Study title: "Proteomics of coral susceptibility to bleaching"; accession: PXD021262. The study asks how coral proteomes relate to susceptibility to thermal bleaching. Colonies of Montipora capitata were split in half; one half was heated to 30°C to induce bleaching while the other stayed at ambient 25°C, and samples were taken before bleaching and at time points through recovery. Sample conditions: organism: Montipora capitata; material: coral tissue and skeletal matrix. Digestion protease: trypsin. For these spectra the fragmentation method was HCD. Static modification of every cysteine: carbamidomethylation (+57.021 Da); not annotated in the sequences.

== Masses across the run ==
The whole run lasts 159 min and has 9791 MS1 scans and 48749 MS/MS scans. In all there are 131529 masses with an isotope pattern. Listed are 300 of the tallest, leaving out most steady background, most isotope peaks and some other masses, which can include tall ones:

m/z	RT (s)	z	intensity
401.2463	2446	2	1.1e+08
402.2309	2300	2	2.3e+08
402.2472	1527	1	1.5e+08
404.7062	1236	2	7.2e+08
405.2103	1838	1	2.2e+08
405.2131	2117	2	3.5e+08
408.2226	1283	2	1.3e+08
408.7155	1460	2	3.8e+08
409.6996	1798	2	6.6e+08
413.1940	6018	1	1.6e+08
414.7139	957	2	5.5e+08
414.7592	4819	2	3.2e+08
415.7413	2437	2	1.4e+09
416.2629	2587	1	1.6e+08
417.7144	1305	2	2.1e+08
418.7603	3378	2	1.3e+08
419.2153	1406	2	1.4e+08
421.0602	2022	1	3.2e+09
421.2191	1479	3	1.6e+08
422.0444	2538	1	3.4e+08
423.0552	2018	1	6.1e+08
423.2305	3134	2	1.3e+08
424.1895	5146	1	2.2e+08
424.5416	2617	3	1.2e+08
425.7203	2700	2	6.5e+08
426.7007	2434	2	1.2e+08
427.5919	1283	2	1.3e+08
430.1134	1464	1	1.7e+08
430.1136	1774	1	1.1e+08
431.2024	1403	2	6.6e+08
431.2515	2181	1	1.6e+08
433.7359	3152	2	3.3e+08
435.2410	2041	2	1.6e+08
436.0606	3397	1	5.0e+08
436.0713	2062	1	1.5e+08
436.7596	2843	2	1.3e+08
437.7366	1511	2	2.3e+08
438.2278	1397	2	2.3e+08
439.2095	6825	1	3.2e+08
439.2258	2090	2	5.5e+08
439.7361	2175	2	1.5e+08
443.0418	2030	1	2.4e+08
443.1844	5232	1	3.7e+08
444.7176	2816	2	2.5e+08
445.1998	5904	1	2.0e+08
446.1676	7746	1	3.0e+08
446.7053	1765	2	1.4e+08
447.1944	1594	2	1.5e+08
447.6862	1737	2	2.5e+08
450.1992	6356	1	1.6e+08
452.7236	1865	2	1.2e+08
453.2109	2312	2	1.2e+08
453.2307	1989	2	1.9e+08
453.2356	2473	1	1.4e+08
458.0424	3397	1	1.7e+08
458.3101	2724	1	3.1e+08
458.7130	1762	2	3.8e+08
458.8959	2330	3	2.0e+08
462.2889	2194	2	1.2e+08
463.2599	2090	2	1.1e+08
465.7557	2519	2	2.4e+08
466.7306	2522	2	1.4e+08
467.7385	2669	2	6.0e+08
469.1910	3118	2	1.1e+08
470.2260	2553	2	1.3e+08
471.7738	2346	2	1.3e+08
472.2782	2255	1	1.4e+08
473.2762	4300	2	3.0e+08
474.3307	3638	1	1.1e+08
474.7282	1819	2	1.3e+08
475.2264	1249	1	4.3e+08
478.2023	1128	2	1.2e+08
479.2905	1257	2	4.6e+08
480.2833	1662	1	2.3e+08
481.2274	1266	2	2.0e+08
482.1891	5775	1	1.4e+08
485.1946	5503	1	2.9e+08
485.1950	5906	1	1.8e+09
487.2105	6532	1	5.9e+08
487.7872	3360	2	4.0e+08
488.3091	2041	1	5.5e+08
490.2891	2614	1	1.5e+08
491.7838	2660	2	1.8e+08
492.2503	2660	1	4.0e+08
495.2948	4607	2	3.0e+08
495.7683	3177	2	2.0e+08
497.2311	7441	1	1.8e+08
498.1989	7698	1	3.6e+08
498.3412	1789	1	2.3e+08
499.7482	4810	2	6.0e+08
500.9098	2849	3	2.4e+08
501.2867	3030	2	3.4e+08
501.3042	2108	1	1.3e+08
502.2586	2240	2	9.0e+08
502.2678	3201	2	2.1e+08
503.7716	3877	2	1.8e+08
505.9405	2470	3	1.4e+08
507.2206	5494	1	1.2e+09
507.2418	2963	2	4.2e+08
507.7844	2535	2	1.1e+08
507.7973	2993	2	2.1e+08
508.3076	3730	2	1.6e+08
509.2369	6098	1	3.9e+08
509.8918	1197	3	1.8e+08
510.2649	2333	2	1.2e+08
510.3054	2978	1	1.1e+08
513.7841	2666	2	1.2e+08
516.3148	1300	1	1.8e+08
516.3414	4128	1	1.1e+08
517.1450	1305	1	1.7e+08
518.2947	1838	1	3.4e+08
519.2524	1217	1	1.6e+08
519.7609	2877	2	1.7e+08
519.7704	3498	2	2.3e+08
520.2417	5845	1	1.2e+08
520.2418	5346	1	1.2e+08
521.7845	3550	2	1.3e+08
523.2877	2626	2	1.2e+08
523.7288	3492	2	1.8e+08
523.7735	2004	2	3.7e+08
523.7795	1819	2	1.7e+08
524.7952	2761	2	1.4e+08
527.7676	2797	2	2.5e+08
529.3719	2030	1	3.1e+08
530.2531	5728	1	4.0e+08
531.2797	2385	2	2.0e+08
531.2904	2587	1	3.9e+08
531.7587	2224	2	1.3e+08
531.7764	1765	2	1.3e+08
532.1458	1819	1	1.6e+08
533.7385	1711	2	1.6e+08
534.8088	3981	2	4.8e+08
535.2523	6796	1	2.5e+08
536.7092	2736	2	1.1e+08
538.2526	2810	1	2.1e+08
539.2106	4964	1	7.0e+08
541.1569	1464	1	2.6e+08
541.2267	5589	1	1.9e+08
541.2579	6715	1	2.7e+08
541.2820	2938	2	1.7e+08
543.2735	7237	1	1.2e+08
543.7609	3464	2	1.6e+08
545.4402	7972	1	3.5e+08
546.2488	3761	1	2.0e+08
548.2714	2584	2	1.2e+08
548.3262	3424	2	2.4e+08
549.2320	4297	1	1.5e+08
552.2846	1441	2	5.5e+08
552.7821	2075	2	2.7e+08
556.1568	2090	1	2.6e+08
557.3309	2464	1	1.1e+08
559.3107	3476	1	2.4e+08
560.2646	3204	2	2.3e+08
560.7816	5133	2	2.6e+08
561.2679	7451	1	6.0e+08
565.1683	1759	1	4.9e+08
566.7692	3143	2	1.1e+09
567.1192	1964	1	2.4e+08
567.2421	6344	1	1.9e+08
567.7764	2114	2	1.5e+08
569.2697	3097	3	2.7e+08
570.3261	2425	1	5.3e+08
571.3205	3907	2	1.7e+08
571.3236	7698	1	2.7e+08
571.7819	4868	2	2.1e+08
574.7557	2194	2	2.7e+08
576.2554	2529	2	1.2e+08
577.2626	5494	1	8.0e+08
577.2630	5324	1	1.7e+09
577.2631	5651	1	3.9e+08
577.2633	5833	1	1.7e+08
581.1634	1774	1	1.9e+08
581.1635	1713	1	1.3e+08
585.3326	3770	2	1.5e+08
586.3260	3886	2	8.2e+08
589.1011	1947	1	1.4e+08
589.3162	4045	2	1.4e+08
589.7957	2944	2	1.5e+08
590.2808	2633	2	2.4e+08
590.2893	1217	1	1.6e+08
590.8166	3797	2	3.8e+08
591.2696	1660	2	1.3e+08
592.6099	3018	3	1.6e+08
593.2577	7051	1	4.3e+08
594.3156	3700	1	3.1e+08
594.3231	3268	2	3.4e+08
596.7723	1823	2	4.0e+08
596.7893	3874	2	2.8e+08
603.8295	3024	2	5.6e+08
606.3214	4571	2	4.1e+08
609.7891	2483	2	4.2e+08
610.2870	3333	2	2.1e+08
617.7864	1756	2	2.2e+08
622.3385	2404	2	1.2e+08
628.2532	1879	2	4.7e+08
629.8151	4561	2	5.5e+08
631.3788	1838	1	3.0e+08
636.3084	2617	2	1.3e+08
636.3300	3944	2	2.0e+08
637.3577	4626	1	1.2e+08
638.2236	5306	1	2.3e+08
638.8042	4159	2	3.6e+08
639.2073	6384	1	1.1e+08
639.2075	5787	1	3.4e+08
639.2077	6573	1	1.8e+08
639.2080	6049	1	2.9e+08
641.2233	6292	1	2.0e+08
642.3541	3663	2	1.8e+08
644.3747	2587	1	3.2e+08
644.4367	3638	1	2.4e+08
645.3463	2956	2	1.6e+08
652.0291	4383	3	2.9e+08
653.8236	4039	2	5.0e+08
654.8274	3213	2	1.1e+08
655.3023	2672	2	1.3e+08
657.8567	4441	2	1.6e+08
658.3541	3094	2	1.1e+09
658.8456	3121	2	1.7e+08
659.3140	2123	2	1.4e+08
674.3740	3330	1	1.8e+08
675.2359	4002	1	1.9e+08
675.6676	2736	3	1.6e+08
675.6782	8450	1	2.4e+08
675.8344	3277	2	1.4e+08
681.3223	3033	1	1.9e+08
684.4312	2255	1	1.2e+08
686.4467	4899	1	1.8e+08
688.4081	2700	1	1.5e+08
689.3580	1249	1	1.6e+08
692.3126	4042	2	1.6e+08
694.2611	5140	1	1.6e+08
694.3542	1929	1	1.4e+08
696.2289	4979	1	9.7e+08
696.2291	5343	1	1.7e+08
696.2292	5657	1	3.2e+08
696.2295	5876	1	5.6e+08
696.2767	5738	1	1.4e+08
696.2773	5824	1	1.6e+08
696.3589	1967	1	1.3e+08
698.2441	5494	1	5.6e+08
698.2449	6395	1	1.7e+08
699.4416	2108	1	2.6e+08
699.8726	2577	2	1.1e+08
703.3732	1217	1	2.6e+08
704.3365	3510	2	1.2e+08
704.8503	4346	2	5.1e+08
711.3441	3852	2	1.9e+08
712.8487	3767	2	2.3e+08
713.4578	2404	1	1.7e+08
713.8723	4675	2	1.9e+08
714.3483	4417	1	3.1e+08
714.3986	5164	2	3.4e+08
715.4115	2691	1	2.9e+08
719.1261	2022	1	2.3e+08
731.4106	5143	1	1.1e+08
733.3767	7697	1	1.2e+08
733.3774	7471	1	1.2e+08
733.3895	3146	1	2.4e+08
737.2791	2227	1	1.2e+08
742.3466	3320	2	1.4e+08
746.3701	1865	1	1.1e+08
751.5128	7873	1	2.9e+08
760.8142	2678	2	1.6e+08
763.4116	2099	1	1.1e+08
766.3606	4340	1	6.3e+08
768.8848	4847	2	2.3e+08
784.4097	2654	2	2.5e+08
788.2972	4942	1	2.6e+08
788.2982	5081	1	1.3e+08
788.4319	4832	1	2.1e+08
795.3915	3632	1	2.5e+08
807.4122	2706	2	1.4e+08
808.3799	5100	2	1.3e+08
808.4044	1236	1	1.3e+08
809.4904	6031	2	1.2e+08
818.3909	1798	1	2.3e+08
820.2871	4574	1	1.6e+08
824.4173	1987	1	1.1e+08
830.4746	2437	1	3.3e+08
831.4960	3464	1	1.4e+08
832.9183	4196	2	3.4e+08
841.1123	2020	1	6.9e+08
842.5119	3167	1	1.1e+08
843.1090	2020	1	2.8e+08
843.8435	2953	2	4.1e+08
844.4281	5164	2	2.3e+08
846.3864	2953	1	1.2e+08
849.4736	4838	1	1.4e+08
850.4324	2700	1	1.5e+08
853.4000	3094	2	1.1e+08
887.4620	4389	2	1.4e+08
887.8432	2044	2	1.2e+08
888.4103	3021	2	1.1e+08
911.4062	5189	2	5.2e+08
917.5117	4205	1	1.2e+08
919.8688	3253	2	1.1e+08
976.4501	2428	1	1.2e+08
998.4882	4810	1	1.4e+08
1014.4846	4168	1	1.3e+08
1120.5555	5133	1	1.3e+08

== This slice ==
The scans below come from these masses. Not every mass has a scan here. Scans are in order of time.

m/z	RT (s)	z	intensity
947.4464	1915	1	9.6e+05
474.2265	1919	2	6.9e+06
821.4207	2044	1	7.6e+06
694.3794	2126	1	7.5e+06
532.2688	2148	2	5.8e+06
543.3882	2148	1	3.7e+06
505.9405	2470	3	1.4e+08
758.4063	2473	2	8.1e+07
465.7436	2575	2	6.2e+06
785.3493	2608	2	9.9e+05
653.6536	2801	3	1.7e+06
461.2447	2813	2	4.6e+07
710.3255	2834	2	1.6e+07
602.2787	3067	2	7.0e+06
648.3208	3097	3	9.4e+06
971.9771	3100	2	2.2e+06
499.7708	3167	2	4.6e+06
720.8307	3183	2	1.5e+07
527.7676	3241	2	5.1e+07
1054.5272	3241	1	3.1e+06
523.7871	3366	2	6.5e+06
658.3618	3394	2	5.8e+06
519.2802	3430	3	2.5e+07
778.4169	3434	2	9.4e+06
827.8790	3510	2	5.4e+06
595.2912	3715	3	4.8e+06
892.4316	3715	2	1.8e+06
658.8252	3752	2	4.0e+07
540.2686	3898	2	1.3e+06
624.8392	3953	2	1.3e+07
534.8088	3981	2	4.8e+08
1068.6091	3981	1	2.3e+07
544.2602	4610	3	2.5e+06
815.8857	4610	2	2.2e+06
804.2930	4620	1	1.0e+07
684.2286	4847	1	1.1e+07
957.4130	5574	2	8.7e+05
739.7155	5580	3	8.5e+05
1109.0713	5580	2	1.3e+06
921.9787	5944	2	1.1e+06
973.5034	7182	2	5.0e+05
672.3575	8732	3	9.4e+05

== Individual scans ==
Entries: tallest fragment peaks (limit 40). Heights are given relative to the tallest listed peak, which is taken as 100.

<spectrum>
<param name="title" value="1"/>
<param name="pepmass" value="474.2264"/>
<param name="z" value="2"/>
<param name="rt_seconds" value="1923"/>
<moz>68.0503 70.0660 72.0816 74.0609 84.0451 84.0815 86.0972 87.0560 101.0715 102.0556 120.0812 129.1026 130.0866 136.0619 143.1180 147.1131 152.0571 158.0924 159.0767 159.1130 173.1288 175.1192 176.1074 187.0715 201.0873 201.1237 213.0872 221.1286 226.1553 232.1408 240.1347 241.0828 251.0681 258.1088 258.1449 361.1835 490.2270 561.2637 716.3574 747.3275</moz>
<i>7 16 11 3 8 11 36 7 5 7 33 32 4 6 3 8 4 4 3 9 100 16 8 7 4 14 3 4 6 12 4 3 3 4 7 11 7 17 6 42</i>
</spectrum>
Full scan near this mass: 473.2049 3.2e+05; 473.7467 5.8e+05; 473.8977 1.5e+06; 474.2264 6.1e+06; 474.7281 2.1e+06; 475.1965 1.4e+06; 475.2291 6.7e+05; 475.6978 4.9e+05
Assignment: SLGEAEEGR
Estimated confidence: 0.99
Peak labels:
mz,ion
173.1288,a2
747.3275,y7
86.0972,immonium L/I
561.2637,y5
175.1192,y1
201.1237,b2
232.1408,y2
361.1835,y3
84.0451,immonium E-18
258.1449,b3
187.0715,int(GE)
490.2270,y4
102.0556,immonium E
158.0924,y1-17
240.1347,b3-18
201.0873,int(EA)
258.1088,int(GEA)
159.0767,int(GE-28)

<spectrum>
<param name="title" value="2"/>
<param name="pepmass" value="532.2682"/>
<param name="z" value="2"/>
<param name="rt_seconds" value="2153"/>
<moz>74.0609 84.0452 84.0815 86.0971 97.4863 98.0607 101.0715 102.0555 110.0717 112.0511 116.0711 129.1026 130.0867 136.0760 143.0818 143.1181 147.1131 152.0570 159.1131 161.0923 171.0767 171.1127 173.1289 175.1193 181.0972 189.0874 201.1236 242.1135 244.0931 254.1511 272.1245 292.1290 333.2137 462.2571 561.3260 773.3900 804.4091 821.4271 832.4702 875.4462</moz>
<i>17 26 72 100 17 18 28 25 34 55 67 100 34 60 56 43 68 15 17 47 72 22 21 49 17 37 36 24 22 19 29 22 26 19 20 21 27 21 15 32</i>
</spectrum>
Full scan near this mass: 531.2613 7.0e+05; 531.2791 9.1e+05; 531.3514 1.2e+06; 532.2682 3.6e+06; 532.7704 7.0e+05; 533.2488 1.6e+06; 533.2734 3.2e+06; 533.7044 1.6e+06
Assignment: STANEVESVK
Estimated confidence: 0.99
Peak labels:
mz,ion
129.1026,y1-18
84.0815,immonium K-17
171.0767,b2-18
147.1131,y1
161.0923,a2
189.0874,b2
130.0867,y1-17
875.4462,y8
804.4091,y7
84.0452,immonium E-18
333.2137,y3
102.0555,immonium E
242.1135,b3-18
561.3260,y5
462.2571,y4
74.0609,immonium T

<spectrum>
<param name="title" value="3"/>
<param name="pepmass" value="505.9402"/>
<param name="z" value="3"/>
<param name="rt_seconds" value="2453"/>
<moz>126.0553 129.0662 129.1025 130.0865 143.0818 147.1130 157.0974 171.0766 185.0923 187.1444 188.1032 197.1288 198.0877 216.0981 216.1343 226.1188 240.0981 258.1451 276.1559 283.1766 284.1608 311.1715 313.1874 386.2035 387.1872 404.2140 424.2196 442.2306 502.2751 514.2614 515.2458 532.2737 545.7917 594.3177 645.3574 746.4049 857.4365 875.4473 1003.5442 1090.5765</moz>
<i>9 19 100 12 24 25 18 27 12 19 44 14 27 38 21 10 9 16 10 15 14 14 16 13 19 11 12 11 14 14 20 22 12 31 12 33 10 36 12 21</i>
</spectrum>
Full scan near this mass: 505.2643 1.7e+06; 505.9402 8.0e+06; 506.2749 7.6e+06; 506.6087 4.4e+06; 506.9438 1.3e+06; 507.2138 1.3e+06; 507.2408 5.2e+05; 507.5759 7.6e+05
Assignment: NTLPSKETIQQEK
Estimated confidence: 0.99
Peak labels:
mz,ion
129.1025,y1-18
188.1032,a2
216.0981,b2
875.4473,y7
746.4049,y6
594.3177,y10^2
198.0877,b2-18
147.1130,y1
532.2737,y4
216.1343,int(SK)
1090.5765,y9
515.2458,y4-17
387.1872,y3-17
157.0974,int(PS-28)
258.1451,y2-18
313.1874,int(PSK)
311.1715,b3-18
502.2751,y8^2
514.2614,y4-18
386.2035,y3-18
185.0923,int(PS)
130.0865,y1-17
645.3574,y5
1003.5442,y8
545.7917,y9^2
404.2140,y3
442.2306,int(PSKE)
857.4365,y7-18
276.1559,y2

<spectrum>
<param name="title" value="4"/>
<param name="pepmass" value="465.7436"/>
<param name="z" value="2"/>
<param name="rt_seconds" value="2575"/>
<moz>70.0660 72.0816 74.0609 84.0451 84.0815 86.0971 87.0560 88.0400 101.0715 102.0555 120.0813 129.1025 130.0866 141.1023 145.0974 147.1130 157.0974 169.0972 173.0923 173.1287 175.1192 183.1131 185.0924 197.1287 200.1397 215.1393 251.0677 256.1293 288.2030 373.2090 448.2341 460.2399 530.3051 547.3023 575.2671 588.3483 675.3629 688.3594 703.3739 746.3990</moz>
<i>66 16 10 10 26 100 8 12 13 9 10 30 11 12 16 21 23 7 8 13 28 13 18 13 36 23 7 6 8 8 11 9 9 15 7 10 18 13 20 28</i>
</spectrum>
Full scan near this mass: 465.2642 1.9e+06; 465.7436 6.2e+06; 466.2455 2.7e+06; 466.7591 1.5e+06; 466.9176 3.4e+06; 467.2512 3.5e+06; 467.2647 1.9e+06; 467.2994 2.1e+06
Assignment: SPAQVCLR
Estimated confidence: 0.90
Peak labels:
mz,ion
86.0971,immonium L/I
70.0660,immonium P
746.3990,y6
175.1192,y1
157.0974,a2
675.3629,y5
185.0924,b2
72.0816,immonium V
547.3023,y4
101.0715,immonium Q
141.1023,int(PA-28)
448.2341,y3
84.0451,immonium Q-17
288.2030,y2
169.0972,int(PA)
256.1293,b3

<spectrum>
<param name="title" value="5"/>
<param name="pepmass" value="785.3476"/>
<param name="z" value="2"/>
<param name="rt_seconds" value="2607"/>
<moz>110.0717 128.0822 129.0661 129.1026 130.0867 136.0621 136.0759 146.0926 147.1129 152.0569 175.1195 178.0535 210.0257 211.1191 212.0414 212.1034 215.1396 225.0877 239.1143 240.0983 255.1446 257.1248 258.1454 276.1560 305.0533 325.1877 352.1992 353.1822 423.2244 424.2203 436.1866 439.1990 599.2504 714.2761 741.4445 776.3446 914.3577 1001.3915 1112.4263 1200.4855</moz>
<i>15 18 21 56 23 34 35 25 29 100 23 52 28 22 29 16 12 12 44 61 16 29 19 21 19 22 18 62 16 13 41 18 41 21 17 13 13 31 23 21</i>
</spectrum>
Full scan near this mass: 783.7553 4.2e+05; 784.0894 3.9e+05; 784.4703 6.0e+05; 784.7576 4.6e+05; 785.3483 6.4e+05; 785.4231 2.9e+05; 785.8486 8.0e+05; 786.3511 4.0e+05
Assignment: QQLAQSEADYCEK
Estimated confidence: 0.99
Peak labels:
mz,ion
353.1822,b3-17
240.0983,b2-17
129.1026,y1-18
239.1143,b2-18
599.2504,y4
436.1866,y3
136.0759,immonium Y
1001.3915,y8
147.1129,y1
257.1248,b2
1112.4263,y9-17
130.0867,y1-17
714.2761,y5
1200.4855,y10
276.1560,y2
258.1454,y2-18
352.1992,b3-18
776.3446,prec-18^2
914.3577,y7
424.2203,b4-17

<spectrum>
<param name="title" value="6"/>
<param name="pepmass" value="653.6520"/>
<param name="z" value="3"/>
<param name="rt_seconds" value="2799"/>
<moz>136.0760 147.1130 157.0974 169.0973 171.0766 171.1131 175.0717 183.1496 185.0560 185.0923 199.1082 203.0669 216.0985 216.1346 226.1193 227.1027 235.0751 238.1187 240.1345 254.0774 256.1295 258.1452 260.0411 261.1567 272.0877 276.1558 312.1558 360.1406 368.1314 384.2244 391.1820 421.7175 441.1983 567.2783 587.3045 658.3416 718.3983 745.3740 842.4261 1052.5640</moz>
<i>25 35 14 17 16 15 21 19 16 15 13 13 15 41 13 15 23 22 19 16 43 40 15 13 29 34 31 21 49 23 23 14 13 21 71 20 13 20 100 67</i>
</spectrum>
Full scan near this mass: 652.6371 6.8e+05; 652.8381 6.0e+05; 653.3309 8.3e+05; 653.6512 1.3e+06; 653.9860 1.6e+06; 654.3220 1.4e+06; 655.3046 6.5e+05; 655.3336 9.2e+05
Assignment: DSSM[Oxidation]SPASKPLPSAPVDEK
Estimated confidence: 0.99
Peak labels:
mz,ion
842.4261,y8
587.3045,y5
1052.5640,y10
256.1295,int(SPA)
216.1346,int(SK)
258.1452,y2-18
147.1130,y1
276.1558,y2
312.1558,int(PVD)
272.0877,b3-18
235.0751,int(SM[Oxidation])
391.1820,y3
384.2244,int(PASK)
238.1187,int(SPA-18)
175.0717,a2
567.2783,int(PSAPVD)
745.3740,y7
658.3416,y6
169.0973,int(PA)
185.0560,b2-18
185.0923,int(SP)
421.7175,y8^2
157.0974,int(SP-28)
441.1983,int(PVDE)
718.3983,y14^2
203.0669,b2

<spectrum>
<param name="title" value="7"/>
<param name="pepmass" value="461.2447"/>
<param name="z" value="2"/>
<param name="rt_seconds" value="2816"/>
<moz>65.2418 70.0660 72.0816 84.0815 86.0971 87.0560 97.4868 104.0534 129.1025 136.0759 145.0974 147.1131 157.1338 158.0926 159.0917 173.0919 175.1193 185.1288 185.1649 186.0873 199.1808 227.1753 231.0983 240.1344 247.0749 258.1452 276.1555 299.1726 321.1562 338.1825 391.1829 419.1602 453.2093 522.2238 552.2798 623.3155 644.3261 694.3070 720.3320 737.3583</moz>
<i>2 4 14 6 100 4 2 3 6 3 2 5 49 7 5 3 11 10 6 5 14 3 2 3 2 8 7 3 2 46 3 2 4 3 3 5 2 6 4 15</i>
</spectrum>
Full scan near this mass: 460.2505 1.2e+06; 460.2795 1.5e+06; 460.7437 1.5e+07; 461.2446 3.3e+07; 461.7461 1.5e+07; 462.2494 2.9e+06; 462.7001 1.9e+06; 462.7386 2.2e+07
Assignment: ILTAMDEK as its M+1 isotope
Estimated confidence: 0.80
Competing matches: other (0.20)
Peak labels:
mz,ion
86.0971,immonium L/I
199.1808,a2
258.1452,y2-18
276.1555,y2
129.1025,y1-18
84.0815,immonium K-17
694.3070,y6
147.1131,y1
227.1753,b2
391.1829,y3
104.0534,immonium M
522.2238,y4
419.1602,int(TAMD)

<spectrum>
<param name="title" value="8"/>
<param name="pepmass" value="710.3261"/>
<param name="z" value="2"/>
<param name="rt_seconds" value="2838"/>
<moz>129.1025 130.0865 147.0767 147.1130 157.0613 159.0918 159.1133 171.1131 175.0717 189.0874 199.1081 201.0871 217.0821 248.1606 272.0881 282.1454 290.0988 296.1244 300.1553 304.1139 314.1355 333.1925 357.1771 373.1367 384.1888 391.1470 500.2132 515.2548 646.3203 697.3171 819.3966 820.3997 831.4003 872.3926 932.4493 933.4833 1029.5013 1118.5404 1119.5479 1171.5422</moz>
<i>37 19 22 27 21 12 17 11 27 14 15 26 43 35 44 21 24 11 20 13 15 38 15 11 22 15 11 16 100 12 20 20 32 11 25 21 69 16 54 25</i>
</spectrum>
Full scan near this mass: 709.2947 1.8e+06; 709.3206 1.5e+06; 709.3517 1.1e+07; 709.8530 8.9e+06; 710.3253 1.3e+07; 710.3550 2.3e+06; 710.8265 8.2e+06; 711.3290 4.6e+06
Assignment: SSDTPTGQPSEWK
Estimated confidence: 0.99
Peak labels:
mz,ion
646.3203,y5
1029.5013,y9
272.0881,b3-18
217.0821,int(DT)
333.1925,y2
129.1025,y1-18
831.4003,y7
147.1130,y1
175.0717,b2
932.4493,y8
290.0988,b3
147.0767,a2
384.1888,int(PTGQ)
282.1454,int(TPT-18)
157.0613,b2-18
300.1553,int(TPT)
130.0865,y1-17
515.2548,y9^2
357.1771,int(TPTG)
391.1470,b4
314.1355,int(DTP)
199.1081,int(TP)
189.0874,int(DT-28)
304.1139,int(SDT)
159.0918,immonium W
171.1131,int(TP-28)
500.2132,int(PSEW)
373.1367,b4-18
296.1244,int(DTP-18)

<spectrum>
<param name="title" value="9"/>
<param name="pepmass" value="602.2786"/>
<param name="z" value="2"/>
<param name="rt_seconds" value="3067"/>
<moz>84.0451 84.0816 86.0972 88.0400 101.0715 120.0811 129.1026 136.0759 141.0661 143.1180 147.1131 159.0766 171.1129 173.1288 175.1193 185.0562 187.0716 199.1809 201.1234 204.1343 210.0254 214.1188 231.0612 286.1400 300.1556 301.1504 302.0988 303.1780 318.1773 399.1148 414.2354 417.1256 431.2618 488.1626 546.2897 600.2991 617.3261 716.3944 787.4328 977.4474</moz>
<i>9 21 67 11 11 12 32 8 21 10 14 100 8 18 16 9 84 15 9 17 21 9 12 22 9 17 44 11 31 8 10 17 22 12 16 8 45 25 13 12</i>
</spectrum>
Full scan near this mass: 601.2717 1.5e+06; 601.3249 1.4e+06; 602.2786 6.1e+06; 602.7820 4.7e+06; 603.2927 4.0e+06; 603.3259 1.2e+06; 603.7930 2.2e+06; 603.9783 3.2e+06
Assignment: DADDAVADLNGK
Estimated confidence: 0.99
Peak labels:
mz,ion
159.0766,a2
187.0716,b2
86.0972,immonium L/I
617.3261,y6
302.0988,b3
129.1026,y1-18
318.1773,y3
716.3944,y7
431.2618,y4
286.1400,int(DAV)
84.0816,immonium K-17
417.1256,b4
204.1343,y2
301.1504,y3-17
546.2897,y5
147.1131,y1
787.4328,y8
231.0612,int(DD)
488.1626,b5
88.0400,a1
143.1180,int(AV-28)
414.2354,y4-17
300.1556,int(ADL)
600.2991,y6-17
399.1148,b4-18
171.1129,int(AV)

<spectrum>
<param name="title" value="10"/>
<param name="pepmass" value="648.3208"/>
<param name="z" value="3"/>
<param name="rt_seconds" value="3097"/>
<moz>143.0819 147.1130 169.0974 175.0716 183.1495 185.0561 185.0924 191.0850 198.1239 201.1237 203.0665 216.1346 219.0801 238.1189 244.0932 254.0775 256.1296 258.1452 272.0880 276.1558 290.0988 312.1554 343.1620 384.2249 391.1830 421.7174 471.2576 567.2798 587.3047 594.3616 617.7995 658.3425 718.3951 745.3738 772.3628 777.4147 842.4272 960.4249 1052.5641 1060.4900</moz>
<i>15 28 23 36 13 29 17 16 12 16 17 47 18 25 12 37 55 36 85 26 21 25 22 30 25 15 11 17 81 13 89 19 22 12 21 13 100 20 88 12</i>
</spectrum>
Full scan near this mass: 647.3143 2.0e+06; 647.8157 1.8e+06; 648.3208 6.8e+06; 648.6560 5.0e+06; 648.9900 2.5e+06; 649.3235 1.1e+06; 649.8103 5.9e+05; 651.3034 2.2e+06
Compared with scan 6, the neutral mass is about 15.99 Da lighter. The peaks in common include scan 6's y3, y5, y6, y7, y8, y8^2, y10 and y14^2.
Assignment: DSSMSPASKPLPSAPVDEK
Estimated confidence: 0.99
Peak labels:
mz,ion
842.4272,y8
1052.5641,y10
272.0880,b3-18
587.3047,y5
256.1296,int(SPA)
216.1346,int(SK)
258.1452,y2-18
175.0716,a2
384.2249,int(PASK)
185.0561,b2-18
147.1130,y1
276.1558,y2
391.1830,y3
312.1554,int(PVD)
238.1189,int(SPA-18)
169.0974,int(PA)
718.3951,y14^2
343.1620,int(SPAS)
290.0988,b3
658.3425,y6
219.0801,int(SM)
567.2798,int(PSAPVD)
203.0665,b2
185.0924,int(SP)
191.0850,int(SM-28)
421.7174,y8^2
594.3616,int(PASKPL)
745.3738,y7
198.1239,int(SK-18)

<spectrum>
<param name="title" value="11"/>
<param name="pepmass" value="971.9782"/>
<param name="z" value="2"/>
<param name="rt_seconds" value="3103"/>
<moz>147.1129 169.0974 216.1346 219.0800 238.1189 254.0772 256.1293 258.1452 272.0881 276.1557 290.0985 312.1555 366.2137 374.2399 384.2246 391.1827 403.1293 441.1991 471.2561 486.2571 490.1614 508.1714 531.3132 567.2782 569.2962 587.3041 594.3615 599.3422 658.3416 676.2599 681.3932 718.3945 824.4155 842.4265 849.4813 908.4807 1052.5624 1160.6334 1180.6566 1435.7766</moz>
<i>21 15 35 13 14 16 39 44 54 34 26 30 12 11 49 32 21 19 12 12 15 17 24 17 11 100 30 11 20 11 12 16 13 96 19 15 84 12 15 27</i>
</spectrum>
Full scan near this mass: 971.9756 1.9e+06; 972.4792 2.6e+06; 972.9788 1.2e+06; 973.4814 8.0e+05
Same neutral mass as scan 10, in a different charge state and at about the same time. The peaks in common include that scan's y1, y2, y3, y5, y6, y8, y10 and y14^2.
Assignment: DSSMSPASKPLPSAPVDEK
Estimated confidence: 0.99
Peak labels:
mz,ion
587.3041,y5
842.4265,y8
1052.5624,y10
272.0881,b3-18
384.2246,int(PASK)
258.1452,y2-18
256.1293,int(SPA)
216.1346,int(SK)
276.1557,y2
391.1827,y3
594.3615,int(PASKPL)
312.1555,int(PVD)
1435.7766,y14
290.0985,b3
147.1129,y1
403.1293,b4-18
658.3416,y6
441.1991,int(PVDE)
508.1714,b5
567.2782,int(PSAPVD)
718.3945,y14^2
1180.6566,y11
490.1614,b5-18
169.0974,int(PA)
238.1189,int(SPA-18)
219.0800,int(SM)
824.4155,y8-18
569.2962,y5-18
676.2599,b7

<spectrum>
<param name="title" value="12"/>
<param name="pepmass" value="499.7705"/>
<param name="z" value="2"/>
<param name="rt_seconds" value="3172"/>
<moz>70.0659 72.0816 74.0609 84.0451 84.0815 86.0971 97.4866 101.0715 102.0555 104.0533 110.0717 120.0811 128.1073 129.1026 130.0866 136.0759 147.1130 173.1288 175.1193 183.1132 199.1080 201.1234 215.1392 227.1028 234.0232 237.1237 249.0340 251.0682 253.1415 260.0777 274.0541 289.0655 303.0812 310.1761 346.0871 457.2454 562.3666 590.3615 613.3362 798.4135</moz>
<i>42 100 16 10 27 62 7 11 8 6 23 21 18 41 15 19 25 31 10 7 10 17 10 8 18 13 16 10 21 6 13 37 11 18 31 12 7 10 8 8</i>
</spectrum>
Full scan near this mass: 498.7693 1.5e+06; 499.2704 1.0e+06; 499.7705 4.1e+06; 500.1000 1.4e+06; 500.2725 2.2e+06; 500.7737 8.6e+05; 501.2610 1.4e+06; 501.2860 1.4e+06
Assignment: VTGQGVFYK
Estimated confidence: 0.99
Peak labels:
mz,ion
72.0816,immonium V
129.1026,y1-18
173.1288,a2
84.0815,immonium K-17
147.1130,y1
120.0811,immonium F
136.0759,immonium Y
310.1761,y2
201.1234,b2
74.0609,immonium T
130.0866,y1-17
457.2454,y3
101.0715,immonium Q
84.0451,immonium Q-17
798.4135,y7
613.3362,y5
183.1132,b2-18

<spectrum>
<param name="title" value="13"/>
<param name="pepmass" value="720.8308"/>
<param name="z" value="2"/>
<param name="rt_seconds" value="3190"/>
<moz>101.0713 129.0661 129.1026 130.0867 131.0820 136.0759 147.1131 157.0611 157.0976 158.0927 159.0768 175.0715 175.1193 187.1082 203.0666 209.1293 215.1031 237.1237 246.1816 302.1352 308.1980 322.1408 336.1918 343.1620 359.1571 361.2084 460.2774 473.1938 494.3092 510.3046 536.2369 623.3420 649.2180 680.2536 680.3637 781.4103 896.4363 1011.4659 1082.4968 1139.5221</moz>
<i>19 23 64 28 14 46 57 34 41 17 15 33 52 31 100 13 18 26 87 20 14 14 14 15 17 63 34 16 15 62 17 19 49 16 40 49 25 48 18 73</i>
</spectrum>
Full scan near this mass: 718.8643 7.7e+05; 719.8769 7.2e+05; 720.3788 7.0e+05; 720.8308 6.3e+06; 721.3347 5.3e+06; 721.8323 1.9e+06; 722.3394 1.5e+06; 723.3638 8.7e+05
Assignment: SDVGADDTGYVN[Deamidated]VK
Estimated confidence: 0.99
Peak labels:
mz,ion
203.0666,b2
246.1816,y2
1139.5221,y11
129.1026,y1-18
361.2084,y3
147.1131,y1
781.4103,y7
1011.4659,y9
136.0759,immonium Y
157.0976,int(VG)
680.3637,y6
460.2774,y4
175.0715,a2
187.1082,int(DV-28)
130.0867,y1-17
896.4363,y8
129.0661,int(GA)
302.1352,b3
623.3420,y5
101.0713,int(GA-28)
215.1031,int(DV)
1082.4968,y10
359.1571,b4
343.1620,int(DVGA)
159.0768,int(TG)
322.1408,int(TGY)
131.0820,int(TG-28)

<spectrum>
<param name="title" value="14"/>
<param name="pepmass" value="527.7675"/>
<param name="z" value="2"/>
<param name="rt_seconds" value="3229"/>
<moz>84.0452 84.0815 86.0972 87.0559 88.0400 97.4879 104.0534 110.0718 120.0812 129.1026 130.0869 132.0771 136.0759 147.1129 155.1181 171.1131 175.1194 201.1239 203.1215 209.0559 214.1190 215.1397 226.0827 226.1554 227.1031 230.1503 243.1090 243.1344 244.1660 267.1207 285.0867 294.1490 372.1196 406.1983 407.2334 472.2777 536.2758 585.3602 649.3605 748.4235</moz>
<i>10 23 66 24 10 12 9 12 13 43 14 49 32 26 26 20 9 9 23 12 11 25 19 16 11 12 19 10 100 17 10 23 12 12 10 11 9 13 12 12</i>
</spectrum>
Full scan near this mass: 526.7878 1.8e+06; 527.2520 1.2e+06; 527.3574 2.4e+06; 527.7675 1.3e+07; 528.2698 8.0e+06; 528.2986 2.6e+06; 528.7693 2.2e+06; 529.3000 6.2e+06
Assignment: NQYLEIM[Oxidation]K
Estimated confidence: 0.99
Peak labels:
mz,ion
86.0972,immonium L/I
129.1026,y1-18
136.0759,immonium Y
147.1129,y1
87.0559,a1
294.1490,y2
84.0815,immonium K-17
243.1090,b2
226.0827,b2-17
130.0869,y1-17
585.3602,y5-64
748.4235,y6-64
406.1983,int(YLE)
649.3605,y5
230.1503,y2-64
472.2777,y4-64
84.0452,immonium E-18
407.2334,y3
536.2758,y4
104.0534,immonium M

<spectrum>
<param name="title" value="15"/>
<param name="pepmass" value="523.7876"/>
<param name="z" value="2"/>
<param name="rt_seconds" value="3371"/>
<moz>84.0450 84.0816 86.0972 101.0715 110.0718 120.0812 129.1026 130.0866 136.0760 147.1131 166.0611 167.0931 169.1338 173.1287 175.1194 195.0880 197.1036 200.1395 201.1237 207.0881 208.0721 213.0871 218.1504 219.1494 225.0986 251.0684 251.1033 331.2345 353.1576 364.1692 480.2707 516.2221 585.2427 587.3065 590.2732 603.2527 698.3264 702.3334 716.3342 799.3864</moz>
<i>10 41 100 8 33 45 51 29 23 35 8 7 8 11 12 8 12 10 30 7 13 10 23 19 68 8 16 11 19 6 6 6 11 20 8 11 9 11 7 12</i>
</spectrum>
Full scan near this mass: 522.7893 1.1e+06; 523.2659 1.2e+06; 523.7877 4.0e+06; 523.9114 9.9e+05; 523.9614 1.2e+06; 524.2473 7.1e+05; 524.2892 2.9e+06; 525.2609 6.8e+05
Assignment: SHQYSILAK
Estimated confidence: 0.75
Competing matches: other (0.25)
Peak labels:
mz,ion
86.0972,immonium L/I
225.0986,b2
129.1026,y1-18
84.0816,immonium K-17
147.1131,y1
110.0718,immonium H
201.1237,y2-17
130.0866,y1-17
218.1504,y2
136.0760,immonium Y
353.1576,b3
251.1033,int(YS)
197.1036,a2
585.2427,b5-18
331.2345,y3
603.2527,b5
200.1395,y2-18
84.0450,immonium Q-17
698.3264,b6-18
101.0715,immonium Q
207.0881,b2-18
716.3342,b6
480.2707,y8^2
516.2221,b4

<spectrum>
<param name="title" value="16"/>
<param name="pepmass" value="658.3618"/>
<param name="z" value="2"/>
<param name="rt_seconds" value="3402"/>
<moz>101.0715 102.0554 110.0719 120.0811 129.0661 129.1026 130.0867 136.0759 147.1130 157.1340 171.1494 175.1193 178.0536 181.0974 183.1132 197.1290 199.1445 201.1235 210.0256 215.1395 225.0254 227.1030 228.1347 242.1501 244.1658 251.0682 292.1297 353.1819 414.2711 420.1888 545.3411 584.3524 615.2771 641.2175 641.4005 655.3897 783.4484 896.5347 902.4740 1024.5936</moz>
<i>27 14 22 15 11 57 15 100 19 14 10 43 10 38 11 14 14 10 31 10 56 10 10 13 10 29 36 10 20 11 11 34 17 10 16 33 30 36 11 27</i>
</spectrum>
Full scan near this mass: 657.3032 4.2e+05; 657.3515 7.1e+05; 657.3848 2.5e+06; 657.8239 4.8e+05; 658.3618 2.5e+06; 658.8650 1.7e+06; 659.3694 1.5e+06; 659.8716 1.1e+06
Assignment: YQQLQAPLQAR
Estimated confidence: 0.99
Peak labels:
mz,ion
136.0759,immonium Y
175.1193,y1
896.5347,y8
292.1297,b2
584.3524,y5
655.3897,y6
783.4484,y7
101.0715,immonium Q
1024.5936,y9
420.1888,b3

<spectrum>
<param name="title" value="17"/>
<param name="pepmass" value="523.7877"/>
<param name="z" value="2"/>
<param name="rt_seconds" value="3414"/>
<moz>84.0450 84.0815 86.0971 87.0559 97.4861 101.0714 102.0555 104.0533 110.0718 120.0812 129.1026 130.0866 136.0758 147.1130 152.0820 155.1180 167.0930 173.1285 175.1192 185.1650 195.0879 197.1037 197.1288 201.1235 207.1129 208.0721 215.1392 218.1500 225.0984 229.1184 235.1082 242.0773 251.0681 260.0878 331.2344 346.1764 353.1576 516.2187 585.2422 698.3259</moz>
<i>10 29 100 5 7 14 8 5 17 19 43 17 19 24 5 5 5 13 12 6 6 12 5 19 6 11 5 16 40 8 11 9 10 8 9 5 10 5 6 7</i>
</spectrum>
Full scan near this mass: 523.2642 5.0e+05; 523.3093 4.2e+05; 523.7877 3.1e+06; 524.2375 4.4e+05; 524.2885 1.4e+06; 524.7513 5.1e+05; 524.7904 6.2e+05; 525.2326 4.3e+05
Assignment: SHQYSILAK
Estimated confidence: 0.75
Competing matches: other (0.25)
Peak labels:
mz,ion
86.0971,immonium L/I
129.1026,y1-18
225.0984,b2
84.0815,immonium K-17
147.1130,y1
136.0758,immonium Y
201.1235,y2-17
130.0866,y1-17
110.0718,immonium H
218.1500,y2
101.0714,immonium Q
197.1037,a2
353.1576,b3
84.0450,immonium Q-17
331.2344,y3
698.3259,b6-18
585.2422,b5-18
516.2187,b4

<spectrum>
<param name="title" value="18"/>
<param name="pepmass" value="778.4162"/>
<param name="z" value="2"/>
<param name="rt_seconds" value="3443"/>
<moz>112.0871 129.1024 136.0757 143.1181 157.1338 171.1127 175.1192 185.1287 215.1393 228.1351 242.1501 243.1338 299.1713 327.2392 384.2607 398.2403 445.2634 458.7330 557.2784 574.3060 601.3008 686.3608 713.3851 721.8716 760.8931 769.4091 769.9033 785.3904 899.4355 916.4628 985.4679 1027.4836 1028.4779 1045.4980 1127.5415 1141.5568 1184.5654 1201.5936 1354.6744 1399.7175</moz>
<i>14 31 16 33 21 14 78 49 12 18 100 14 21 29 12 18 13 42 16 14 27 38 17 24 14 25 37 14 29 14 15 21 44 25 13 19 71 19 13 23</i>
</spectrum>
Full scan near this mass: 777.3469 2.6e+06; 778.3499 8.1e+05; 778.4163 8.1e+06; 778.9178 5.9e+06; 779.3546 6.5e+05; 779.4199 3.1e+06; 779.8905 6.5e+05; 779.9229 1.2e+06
Assignment: LAGIGVENVEENRR
Estimated confidence: 0.99
Peak labels:
mz,ion
242.1501,b3
175.1192,y1
1184.5654,y10-17
185.1287,b2
1028.4779,y8-17
458.7330,y7^2
769.9033,prec-17^2
143.1181,int(GI-28)
899.4355,y7-17
601.3008,y10^2
1045.4980,y8
769.4091,prec-18^2
721.8716,y13^2
299.1713,int(AGIG)
1027.4836,y8-18
157.1338,a2
1201.5936,y10
228.1351,int(GIG)
557.2784,y4-17
916.4628,y7
112.0871,immonium R-17
785.3904,y6-17
171.1127,int(GI)
574.3060,y4
445.2634,y3
1354.6744,y12-17
1127.5415,y9-17

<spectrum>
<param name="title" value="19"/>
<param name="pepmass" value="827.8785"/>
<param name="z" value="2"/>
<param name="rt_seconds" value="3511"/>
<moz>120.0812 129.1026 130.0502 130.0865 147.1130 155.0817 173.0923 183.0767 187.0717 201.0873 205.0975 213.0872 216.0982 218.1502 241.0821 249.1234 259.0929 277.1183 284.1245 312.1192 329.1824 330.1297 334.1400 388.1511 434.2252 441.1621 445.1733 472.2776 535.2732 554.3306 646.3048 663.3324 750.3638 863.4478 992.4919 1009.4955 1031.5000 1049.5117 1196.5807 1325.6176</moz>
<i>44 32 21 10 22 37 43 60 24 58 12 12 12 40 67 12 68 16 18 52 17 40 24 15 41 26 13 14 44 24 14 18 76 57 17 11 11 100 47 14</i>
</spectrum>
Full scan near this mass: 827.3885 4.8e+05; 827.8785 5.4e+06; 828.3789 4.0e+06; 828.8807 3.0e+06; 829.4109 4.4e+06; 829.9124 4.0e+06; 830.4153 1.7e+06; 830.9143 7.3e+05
Assignment: EAEEFGELSQTSEAK
Estimated confidence: 0.99
Peak labels:
mz,ion
1049.5117,y10
750.3638,y7
259.0929,int(EE)
241.0821,int(EE-18)
183.0767,b2-18
201.0873,b2
863.4478,y8
312.1192,b3-18
1196.5807,y11
535.2732,y5
120.0812,immonium F
173.0923,a2
434.2252,y4
218.1502,y2
330.1297,b3
129.1026,y1-18
441.1621,b4-18
187.0717,int(GE)
334.1400,int(EFG)
147.1130,y1
663.3324,y6
329.1824,y3-18
992.4919,y9
277.1183,int(EF)
646.3048,y6-17
1325.6176,y12
216.0982,int(SQ)
249.1234,int(EF-28)
205.0975,int(FG)
1031.5000,y10-18
130.0865,y1-17

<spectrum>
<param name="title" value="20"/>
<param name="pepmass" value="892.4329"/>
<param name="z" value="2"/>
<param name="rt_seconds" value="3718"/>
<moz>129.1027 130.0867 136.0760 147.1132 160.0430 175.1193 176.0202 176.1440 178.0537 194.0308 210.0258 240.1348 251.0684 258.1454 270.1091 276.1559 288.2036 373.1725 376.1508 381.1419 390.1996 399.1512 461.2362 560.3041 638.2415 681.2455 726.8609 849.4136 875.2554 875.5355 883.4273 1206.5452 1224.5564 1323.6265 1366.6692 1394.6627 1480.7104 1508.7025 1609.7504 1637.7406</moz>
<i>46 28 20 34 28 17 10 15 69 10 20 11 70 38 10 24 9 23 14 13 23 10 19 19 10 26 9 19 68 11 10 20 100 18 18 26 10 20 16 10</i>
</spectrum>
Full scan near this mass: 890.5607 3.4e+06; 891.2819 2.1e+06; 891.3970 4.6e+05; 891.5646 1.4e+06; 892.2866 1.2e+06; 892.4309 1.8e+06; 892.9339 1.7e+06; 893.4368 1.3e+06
Assignment: EGTEYLRPYDVANEK
Estimated confidence: 0.90
Peak labels:
mz,ion
1224.5564,b10
129.1027,y1-18
258.1454,y2-18
147.1132,y1
130.0867,y1-17
1394.6627,b12
276.1559,y2
390.1996,y3
373.1725,y3-17
1206.5452,b10-18
1508.7025,b13
136.0760,immonium Y
461.2362,y4
560.3041,y5
849.4136,b7
1366.6692,a12
1323.6265,b11
1609.7504,a14
376.1508,int(PYD)
883.4273,prec-18^2
1637.7406,b14
1480.7104,a13
399.1512,b4-18
270.1091,b3-18

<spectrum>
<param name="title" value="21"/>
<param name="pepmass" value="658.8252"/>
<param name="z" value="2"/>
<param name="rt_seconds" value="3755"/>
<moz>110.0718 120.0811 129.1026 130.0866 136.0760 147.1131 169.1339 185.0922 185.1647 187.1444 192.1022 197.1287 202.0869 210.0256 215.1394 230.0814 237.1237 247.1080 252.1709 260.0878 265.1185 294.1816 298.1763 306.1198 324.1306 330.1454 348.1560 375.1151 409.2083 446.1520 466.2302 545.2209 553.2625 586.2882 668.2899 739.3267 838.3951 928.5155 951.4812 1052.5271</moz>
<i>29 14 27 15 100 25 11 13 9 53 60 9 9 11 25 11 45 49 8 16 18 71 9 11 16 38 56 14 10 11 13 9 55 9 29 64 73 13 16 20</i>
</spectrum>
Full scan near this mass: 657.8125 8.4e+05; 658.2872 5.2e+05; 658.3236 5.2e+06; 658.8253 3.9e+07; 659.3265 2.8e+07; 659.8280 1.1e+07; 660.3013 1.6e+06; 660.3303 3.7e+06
Assignment: not identified

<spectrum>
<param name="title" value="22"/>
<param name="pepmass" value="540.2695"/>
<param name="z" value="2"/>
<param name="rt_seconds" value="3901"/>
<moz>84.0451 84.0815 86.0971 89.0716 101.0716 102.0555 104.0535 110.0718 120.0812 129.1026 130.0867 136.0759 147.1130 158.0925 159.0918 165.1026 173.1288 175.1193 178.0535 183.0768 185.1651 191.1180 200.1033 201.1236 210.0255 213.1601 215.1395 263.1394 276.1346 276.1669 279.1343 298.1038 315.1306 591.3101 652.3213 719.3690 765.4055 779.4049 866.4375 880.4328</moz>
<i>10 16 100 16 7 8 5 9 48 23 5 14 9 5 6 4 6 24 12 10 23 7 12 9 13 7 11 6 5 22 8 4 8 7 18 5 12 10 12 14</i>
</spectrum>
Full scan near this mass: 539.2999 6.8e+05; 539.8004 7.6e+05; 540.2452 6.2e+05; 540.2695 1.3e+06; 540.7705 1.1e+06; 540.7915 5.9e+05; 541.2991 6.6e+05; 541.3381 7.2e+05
Assignment: AQDIGAWYR
Estimated confidence: 0.99
Peak labels:
mz,ion
86.0971,immonium L/I
175.1193,y1
652.3213,y5
880.4328,y7
136.0759,immonium Y
765.4055,y6
200.1033,b2
183.0768,b2-17
84.0451,immonium Q-17
315.1306,b3
101.0716,immonium Q
159.0918,immonium W
158.0925,y1-17
298.1038,b3-17

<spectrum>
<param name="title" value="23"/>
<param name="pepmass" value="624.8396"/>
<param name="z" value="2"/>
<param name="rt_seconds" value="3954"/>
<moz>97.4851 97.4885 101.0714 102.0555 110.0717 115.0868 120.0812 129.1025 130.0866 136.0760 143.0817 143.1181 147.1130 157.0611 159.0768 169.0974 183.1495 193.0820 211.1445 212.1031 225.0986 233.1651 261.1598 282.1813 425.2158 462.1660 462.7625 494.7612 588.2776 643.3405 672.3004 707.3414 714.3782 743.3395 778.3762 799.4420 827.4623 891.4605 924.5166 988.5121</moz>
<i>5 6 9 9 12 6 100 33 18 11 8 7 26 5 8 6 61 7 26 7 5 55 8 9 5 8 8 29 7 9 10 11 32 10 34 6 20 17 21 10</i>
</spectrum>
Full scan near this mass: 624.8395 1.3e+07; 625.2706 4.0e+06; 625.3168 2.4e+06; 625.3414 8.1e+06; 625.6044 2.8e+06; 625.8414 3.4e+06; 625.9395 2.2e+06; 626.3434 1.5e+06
Assignment: FLPLAM[Oxidation]QDAVK
Estimated confidence: 0.99
Peak labels:
mz,ion
120.0812,immonium F
183.1495,int(LP-28)
233.1651,a2
778.3762,y7
129.1025,y1-18
714.3782,y7-64
494.7612,y9^2
147.1130,y1
211.1445,int(LP)
924.5166,y9-64
827.4623,y8-64
130.0866,y1-17
891.4605,y8
707.3414,y6
988.5121,y9
672.3004,int(PLAM[Oxidation]QD)
282.1813,int(PLA)
101.0714,immonium Q
643.3405,y6-64
462.7625,y9-64^2
261.1598,b2
462.1660,int(AM[Oxidation]QD)

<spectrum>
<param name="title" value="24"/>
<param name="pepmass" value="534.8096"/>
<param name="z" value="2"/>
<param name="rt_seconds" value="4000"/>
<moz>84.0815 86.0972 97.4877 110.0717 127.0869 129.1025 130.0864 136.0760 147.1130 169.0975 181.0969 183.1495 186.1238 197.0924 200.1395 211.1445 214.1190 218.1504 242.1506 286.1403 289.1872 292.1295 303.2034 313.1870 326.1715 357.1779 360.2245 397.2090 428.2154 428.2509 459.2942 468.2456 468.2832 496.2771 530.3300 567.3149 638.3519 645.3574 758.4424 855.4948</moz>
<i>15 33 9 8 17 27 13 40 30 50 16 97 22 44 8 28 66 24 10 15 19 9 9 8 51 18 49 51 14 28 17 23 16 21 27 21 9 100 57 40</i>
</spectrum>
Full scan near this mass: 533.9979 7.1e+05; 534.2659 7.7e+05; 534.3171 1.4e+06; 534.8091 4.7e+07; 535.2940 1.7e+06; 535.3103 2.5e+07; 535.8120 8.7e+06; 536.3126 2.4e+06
Assignment: VNPLDAVAAAK
Estimated confidence: 0.99
Peak labels:
mz,ion
645.3574,y7
183.1495,int(PL-28)
214.1190,b2
758.4424,y8
397.2090,int(PLDA)
326.1715,int(PLD)
360.2245,y4
197.0924,b2-17
855.4948,y9
86.0972,immonium L/I
147.1130,y1
428.2509,y9^2
211.1445,int(PL)
530.3300,y6
129.1025,y1-18
218.1504,y2
186.1238,a2
567.3149,int(PLDAVA)
496.2771,int(PLDAV)
289.1872,y3
357.1779,int(DAVA)
459.2942,y5
84.0815,immonium K-17
286.1403,int(DAV)
130.0864,y1-17
242.1506,int(AVA)
200.1395,y2-18
313.1870,int(AVAA)

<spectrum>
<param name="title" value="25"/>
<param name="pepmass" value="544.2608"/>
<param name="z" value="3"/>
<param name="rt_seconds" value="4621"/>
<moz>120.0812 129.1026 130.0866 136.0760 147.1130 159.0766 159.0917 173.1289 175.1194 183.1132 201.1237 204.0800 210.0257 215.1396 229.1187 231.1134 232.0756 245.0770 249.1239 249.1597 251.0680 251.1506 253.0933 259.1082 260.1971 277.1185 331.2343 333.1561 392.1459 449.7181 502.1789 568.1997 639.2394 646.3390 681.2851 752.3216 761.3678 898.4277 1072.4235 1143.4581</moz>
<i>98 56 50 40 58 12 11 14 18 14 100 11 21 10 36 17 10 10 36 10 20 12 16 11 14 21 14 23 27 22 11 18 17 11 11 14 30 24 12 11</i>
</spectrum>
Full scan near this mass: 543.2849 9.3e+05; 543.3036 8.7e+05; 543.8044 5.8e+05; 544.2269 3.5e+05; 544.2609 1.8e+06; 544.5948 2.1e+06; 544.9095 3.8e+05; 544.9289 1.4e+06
Assignment: VEFEDLHDAEDAIK
Estimated confidence: 0.99
Peak labels:
mz,ion
201.1237,a2
120.0812,immonium F
147.1130,y1
129.1026,y1-18
130.0866,y1-17
229.1187,b2
249.1239,int(EF-28)
761.3678,y7
392.1459,int(FED)
898.4277,y8
449.7181,y8^2
277.1185,int(EF)
253.0933,int(HD)
260.1971,y2
331.2343,y3
251.1506,int(LH)
646.3390,y6
259.1082,int(EF-18)
245.0770,int(ED)

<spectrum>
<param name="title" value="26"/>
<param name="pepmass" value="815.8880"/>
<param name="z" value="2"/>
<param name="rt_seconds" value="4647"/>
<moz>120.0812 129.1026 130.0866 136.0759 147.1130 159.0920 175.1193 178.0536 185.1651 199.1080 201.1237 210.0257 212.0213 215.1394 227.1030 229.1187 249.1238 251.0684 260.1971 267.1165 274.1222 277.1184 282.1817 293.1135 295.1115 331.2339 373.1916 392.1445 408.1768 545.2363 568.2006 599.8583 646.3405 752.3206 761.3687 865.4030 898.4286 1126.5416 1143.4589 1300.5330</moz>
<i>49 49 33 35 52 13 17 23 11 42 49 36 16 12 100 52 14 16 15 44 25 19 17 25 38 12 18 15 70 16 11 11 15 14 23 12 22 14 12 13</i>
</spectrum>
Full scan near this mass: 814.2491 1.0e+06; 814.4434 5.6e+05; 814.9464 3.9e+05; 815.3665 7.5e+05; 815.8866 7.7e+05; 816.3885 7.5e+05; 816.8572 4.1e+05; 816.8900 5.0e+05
Same neutral mass as scan 25, in a different charge state and at about the same time. Shared peaks include that scan's b2, y1, y2, y3, y6, y7 and y8.
Assignment: VEFEDLHDAEDAIK
Estimated confidence: 0.99
Peak labels:
mz,ion
229.1187,b2
147.1130,y1
129.1026,y1-18
201.1237,a2
120.0812,immonium F
130.0866,y1-17
761.3687,y7
898.4286,y8
260.1971,y2
646.3405,y6
392.1445,int(FED)
1126.5416,y10
1300.5330,b11
331.2339,y3

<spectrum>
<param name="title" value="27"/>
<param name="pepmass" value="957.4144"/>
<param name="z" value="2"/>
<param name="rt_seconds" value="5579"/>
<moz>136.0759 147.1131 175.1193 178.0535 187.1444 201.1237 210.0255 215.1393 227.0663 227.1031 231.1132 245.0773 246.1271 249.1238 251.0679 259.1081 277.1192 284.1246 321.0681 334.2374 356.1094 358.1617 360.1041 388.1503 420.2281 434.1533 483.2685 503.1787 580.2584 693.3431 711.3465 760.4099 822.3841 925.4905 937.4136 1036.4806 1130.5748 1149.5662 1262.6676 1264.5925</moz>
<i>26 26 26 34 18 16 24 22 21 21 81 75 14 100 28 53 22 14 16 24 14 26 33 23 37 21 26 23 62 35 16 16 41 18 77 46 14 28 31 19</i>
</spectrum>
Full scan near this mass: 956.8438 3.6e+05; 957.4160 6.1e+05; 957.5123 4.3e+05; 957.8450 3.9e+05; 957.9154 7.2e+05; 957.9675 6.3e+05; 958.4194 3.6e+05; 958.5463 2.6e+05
Assignment: EFEDEDLVDELCCIK
Estimated confidence: 0.99
Peak labels:
mz,ion
249.1238,a2
937.4136,y7
245.0773,int(ED)
580.2584,y4
259.1081,b2-18
1036.4806,y8
822.3841,y6
420.2281,y3
693.3431,y5
360.1041,int(DED)
1149.5662,y9
358.1617,int(EDL)
147.1131,y1
388.1503,b3-18
503.1787,b4-18
277.1192,b2
434.1533,int(LCC)
227.0663,int(ED-18)
1264.5925,y10
321.0681,int(CC)

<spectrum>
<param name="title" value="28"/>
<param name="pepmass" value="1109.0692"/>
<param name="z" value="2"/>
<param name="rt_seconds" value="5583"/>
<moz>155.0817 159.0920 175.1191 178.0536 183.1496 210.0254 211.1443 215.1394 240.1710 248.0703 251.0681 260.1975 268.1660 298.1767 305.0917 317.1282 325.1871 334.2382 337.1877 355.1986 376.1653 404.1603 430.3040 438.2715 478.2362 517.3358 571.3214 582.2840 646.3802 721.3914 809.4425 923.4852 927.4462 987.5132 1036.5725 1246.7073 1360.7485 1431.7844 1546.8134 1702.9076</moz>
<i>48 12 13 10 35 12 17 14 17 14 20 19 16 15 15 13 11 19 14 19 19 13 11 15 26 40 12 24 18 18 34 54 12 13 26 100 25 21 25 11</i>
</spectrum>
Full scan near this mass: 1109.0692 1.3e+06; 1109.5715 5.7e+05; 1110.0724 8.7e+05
Assignment: GPISCGVDANPLLNYESGIIK
Estimated confidence: 0.99
Peak labels:
mz,ion
1246.7073,y11
923.4852,y8
155.0817,b2
517.3358,y5
183.1496,int(PI-28)
809.4425,y7
1036.5725,y9
1360.7485,y12
1546.8134,y14
1431.7844,y13
355.1986,b4
260.1975,y2
646.3802,y6
240.1710,a3
211.1443,int(PI)
268.1660,b3
305.0917,int(SCG)
298.1767,int(PIS)
438.2715,int(NPLL)
337.1877,b4-18
248.0703,int(SC)
317.1282,int(CGV)
404.1603,int(SCGV)
1702.9076,y16
325.1871,int(NPL)
430.3040,y4

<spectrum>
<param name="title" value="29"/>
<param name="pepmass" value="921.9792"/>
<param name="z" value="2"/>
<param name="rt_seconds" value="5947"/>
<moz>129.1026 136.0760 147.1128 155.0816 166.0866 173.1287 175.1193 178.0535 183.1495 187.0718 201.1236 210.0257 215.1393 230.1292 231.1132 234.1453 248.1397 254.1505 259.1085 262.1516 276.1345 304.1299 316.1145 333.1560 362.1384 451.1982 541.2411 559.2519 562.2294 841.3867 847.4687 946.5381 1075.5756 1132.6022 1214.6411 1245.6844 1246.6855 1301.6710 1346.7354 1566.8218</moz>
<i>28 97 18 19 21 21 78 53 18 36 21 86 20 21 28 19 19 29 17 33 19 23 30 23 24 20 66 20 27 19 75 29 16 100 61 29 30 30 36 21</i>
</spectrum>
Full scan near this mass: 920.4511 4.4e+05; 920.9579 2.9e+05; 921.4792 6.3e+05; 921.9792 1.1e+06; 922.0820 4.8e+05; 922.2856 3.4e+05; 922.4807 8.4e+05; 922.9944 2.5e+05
Assignment: QFGYTIGEVPITFVDR as its M+1 isotope
Estimated confidence: 0.90
Peak labels:
mz,ion
1132.6022,y10
136.0760,immonium Y
175.1193,y1
847.4687,y7
1346.7354,y12
187.0718,int(GE)
1246.6855,y11 M+1
946.5381,y8
1245.6844,y11
333.1560,b3
1566.8218,y14
215.1393,int(TI)
276.1345,b2
248.1397,a2
259.1085,b2-17
1075.5756,y9

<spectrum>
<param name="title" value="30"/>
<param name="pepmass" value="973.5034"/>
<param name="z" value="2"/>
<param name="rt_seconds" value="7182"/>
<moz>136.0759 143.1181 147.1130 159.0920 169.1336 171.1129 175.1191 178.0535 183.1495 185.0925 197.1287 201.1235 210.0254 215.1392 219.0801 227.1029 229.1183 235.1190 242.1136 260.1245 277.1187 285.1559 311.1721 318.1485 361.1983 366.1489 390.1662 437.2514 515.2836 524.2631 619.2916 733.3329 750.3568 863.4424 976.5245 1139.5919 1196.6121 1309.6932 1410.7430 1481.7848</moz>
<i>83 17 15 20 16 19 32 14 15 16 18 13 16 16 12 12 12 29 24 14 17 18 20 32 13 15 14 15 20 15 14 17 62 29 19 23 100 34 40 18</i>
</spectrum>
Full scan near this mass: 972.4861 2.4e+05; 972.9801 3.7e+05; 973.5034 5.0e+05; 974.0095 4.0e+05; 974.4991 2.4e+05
Assignment: VAM[Oxidation]FATIGYILPEYWR
Estimated confidence: 0.99
Peak labels:
mz,ion
1196.6121,y9
136.0759,immonium Y
750.3568,y5
1410.7430,y11
1309.6932,y10
175.1191,y1
318.1485,b3
863.4424,y6
1139.5919,y8
159.0920,immonium W
171.1129,b2
976.5245,y7
197.1287,int(TI-18)
1481.7848,y12
733.3329,y5-17
143.1181,a2
215.1392,int(TI)
366.1489,int(AM[Oxidation]F)
524.2631,y3
619.2916,b6-18
390.1662,int(PEY)
361.1983,y2
227.1029,int(PE)
219.0801,int(AM[Oxidation])

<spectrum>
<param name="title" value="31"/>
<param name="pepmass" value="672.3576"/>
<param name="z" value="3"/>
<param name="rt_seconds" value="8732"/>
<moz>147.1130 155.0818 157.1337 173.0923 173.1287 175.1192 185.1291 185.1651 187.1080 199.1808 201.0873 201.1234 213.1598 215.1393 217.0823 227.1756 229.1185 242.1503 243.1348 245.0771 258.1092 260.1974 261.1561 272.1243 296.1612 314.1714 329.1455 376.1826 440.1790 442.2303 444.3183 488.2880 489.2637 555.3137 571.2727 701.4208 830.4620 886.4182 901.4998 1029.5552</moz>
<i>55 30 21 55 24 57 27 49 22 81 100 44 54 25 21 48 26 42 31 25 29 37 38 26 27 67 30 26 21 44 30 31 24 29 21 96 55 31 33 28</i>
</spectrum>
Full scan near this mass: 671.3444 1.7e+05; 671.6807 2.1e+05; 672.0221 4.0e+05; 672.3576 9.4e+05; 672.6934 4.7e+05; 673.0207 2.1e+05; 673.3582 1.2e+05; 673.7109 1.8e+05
Assignment: EAIIQSEDVGAAEGAEALIK as its M+1 isotope
Estimated confidence: 0.90
Peak labels:
mz,ion
201.0873,b2
701.4208,y7
199.1808,int(II-28)
314.1714,b3
147.1130,y1
830.4620,y8
173.0923,a2
227.1756,int(II)
242.1503,int(IQ)
260.1974,y2
901.4998,y9
886.4182,b8
444.3183,y4
329.1455,int(GAAE)
258.1092,int(AEG)
555.3137,b5
1029.5552,y11
296.1612,b3-18
185.1291,int(AI)
272.1243,int(DVG)
245.0771,int(ED)
217.0823,int(SE)
157.1337,int(AI-28)

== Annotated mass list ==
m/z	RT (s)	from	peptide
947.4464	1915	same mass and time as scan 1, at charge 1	SLGEAEEGR
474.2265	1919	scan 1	SLGEAEEGR
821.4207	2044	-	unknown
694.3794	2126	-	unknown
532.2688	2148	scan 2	STANEVESVK
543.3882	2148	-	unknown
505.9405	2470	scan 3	NTLPSKETIQQEK
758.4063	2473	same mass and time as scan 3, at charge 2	NTLPSKETIQQEK
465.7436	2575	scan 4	SPAQVCLR
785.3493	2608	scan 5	QQLAQSEADYCEK
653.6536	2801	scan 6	DSSM[Oxidation]SPASKPLPSAPVDEK
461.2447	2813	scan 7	ILTAMDEK as its M+1 isotope (uncertain)
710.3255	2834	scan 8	SSDTPTGQPSEWK
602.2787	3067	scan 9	DADDAVADLNGK
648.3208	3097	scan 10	DSSMSPASKPLPSAPVDEK
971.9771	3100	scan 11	DSSMSPASKPLPSAPVDEK
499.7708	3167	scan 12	VTGQGVFYK
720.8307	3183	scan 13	SDVGADDTGYVN[Deamidated]VK
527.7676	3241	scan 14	NQYLEIM[Oxidation]K
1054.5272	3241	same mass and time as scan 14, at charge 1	NQYLEIM[Oxidation]K
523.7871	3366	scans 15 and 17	SHQYSILAK (uncertain)
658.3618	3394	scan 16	YQQLQAPLQAR
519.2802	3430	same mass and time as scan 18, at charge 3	LAGIGVENVEENRR
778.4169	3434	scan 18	LAGIGVENVEENRR
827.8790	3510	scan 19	EAEEFGELSQTSEAK
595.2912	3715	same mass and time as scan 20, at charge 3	EGTEYLRPYDVANEK
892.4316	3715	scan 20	EGTEYLRPYDVANEK
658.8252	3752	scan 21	unknown
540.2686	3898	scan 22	AQDIGAWYR
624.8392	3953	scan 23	FLPLAM[Oxidation]QDAVK
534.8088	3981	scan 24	VNPLDAVAAAK
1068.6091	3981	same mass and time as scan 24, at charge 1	VNPLDAVAAAK
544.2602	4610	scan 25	VEFEDLHDAEDAIK
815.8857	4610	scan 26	VEFEDLHDAEDAIK
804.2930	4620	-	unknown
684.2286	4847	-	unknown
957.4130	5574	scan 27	EFEDEDLVDELCCIK
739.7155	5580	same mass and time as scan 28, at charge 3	GPISCGVDANPLLNYESGIIK
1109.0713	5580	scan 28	GPISCGVDANPLLNYESGIIK
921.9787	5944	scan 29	QFGYTIGEVPITFVDR as its M+1 isotope
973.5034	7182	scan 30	VAM[Oxidation]FATIGYILPEYWR
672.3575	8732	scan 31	EAIIQSEDVGAAEGAEALIK as its M+1 isotope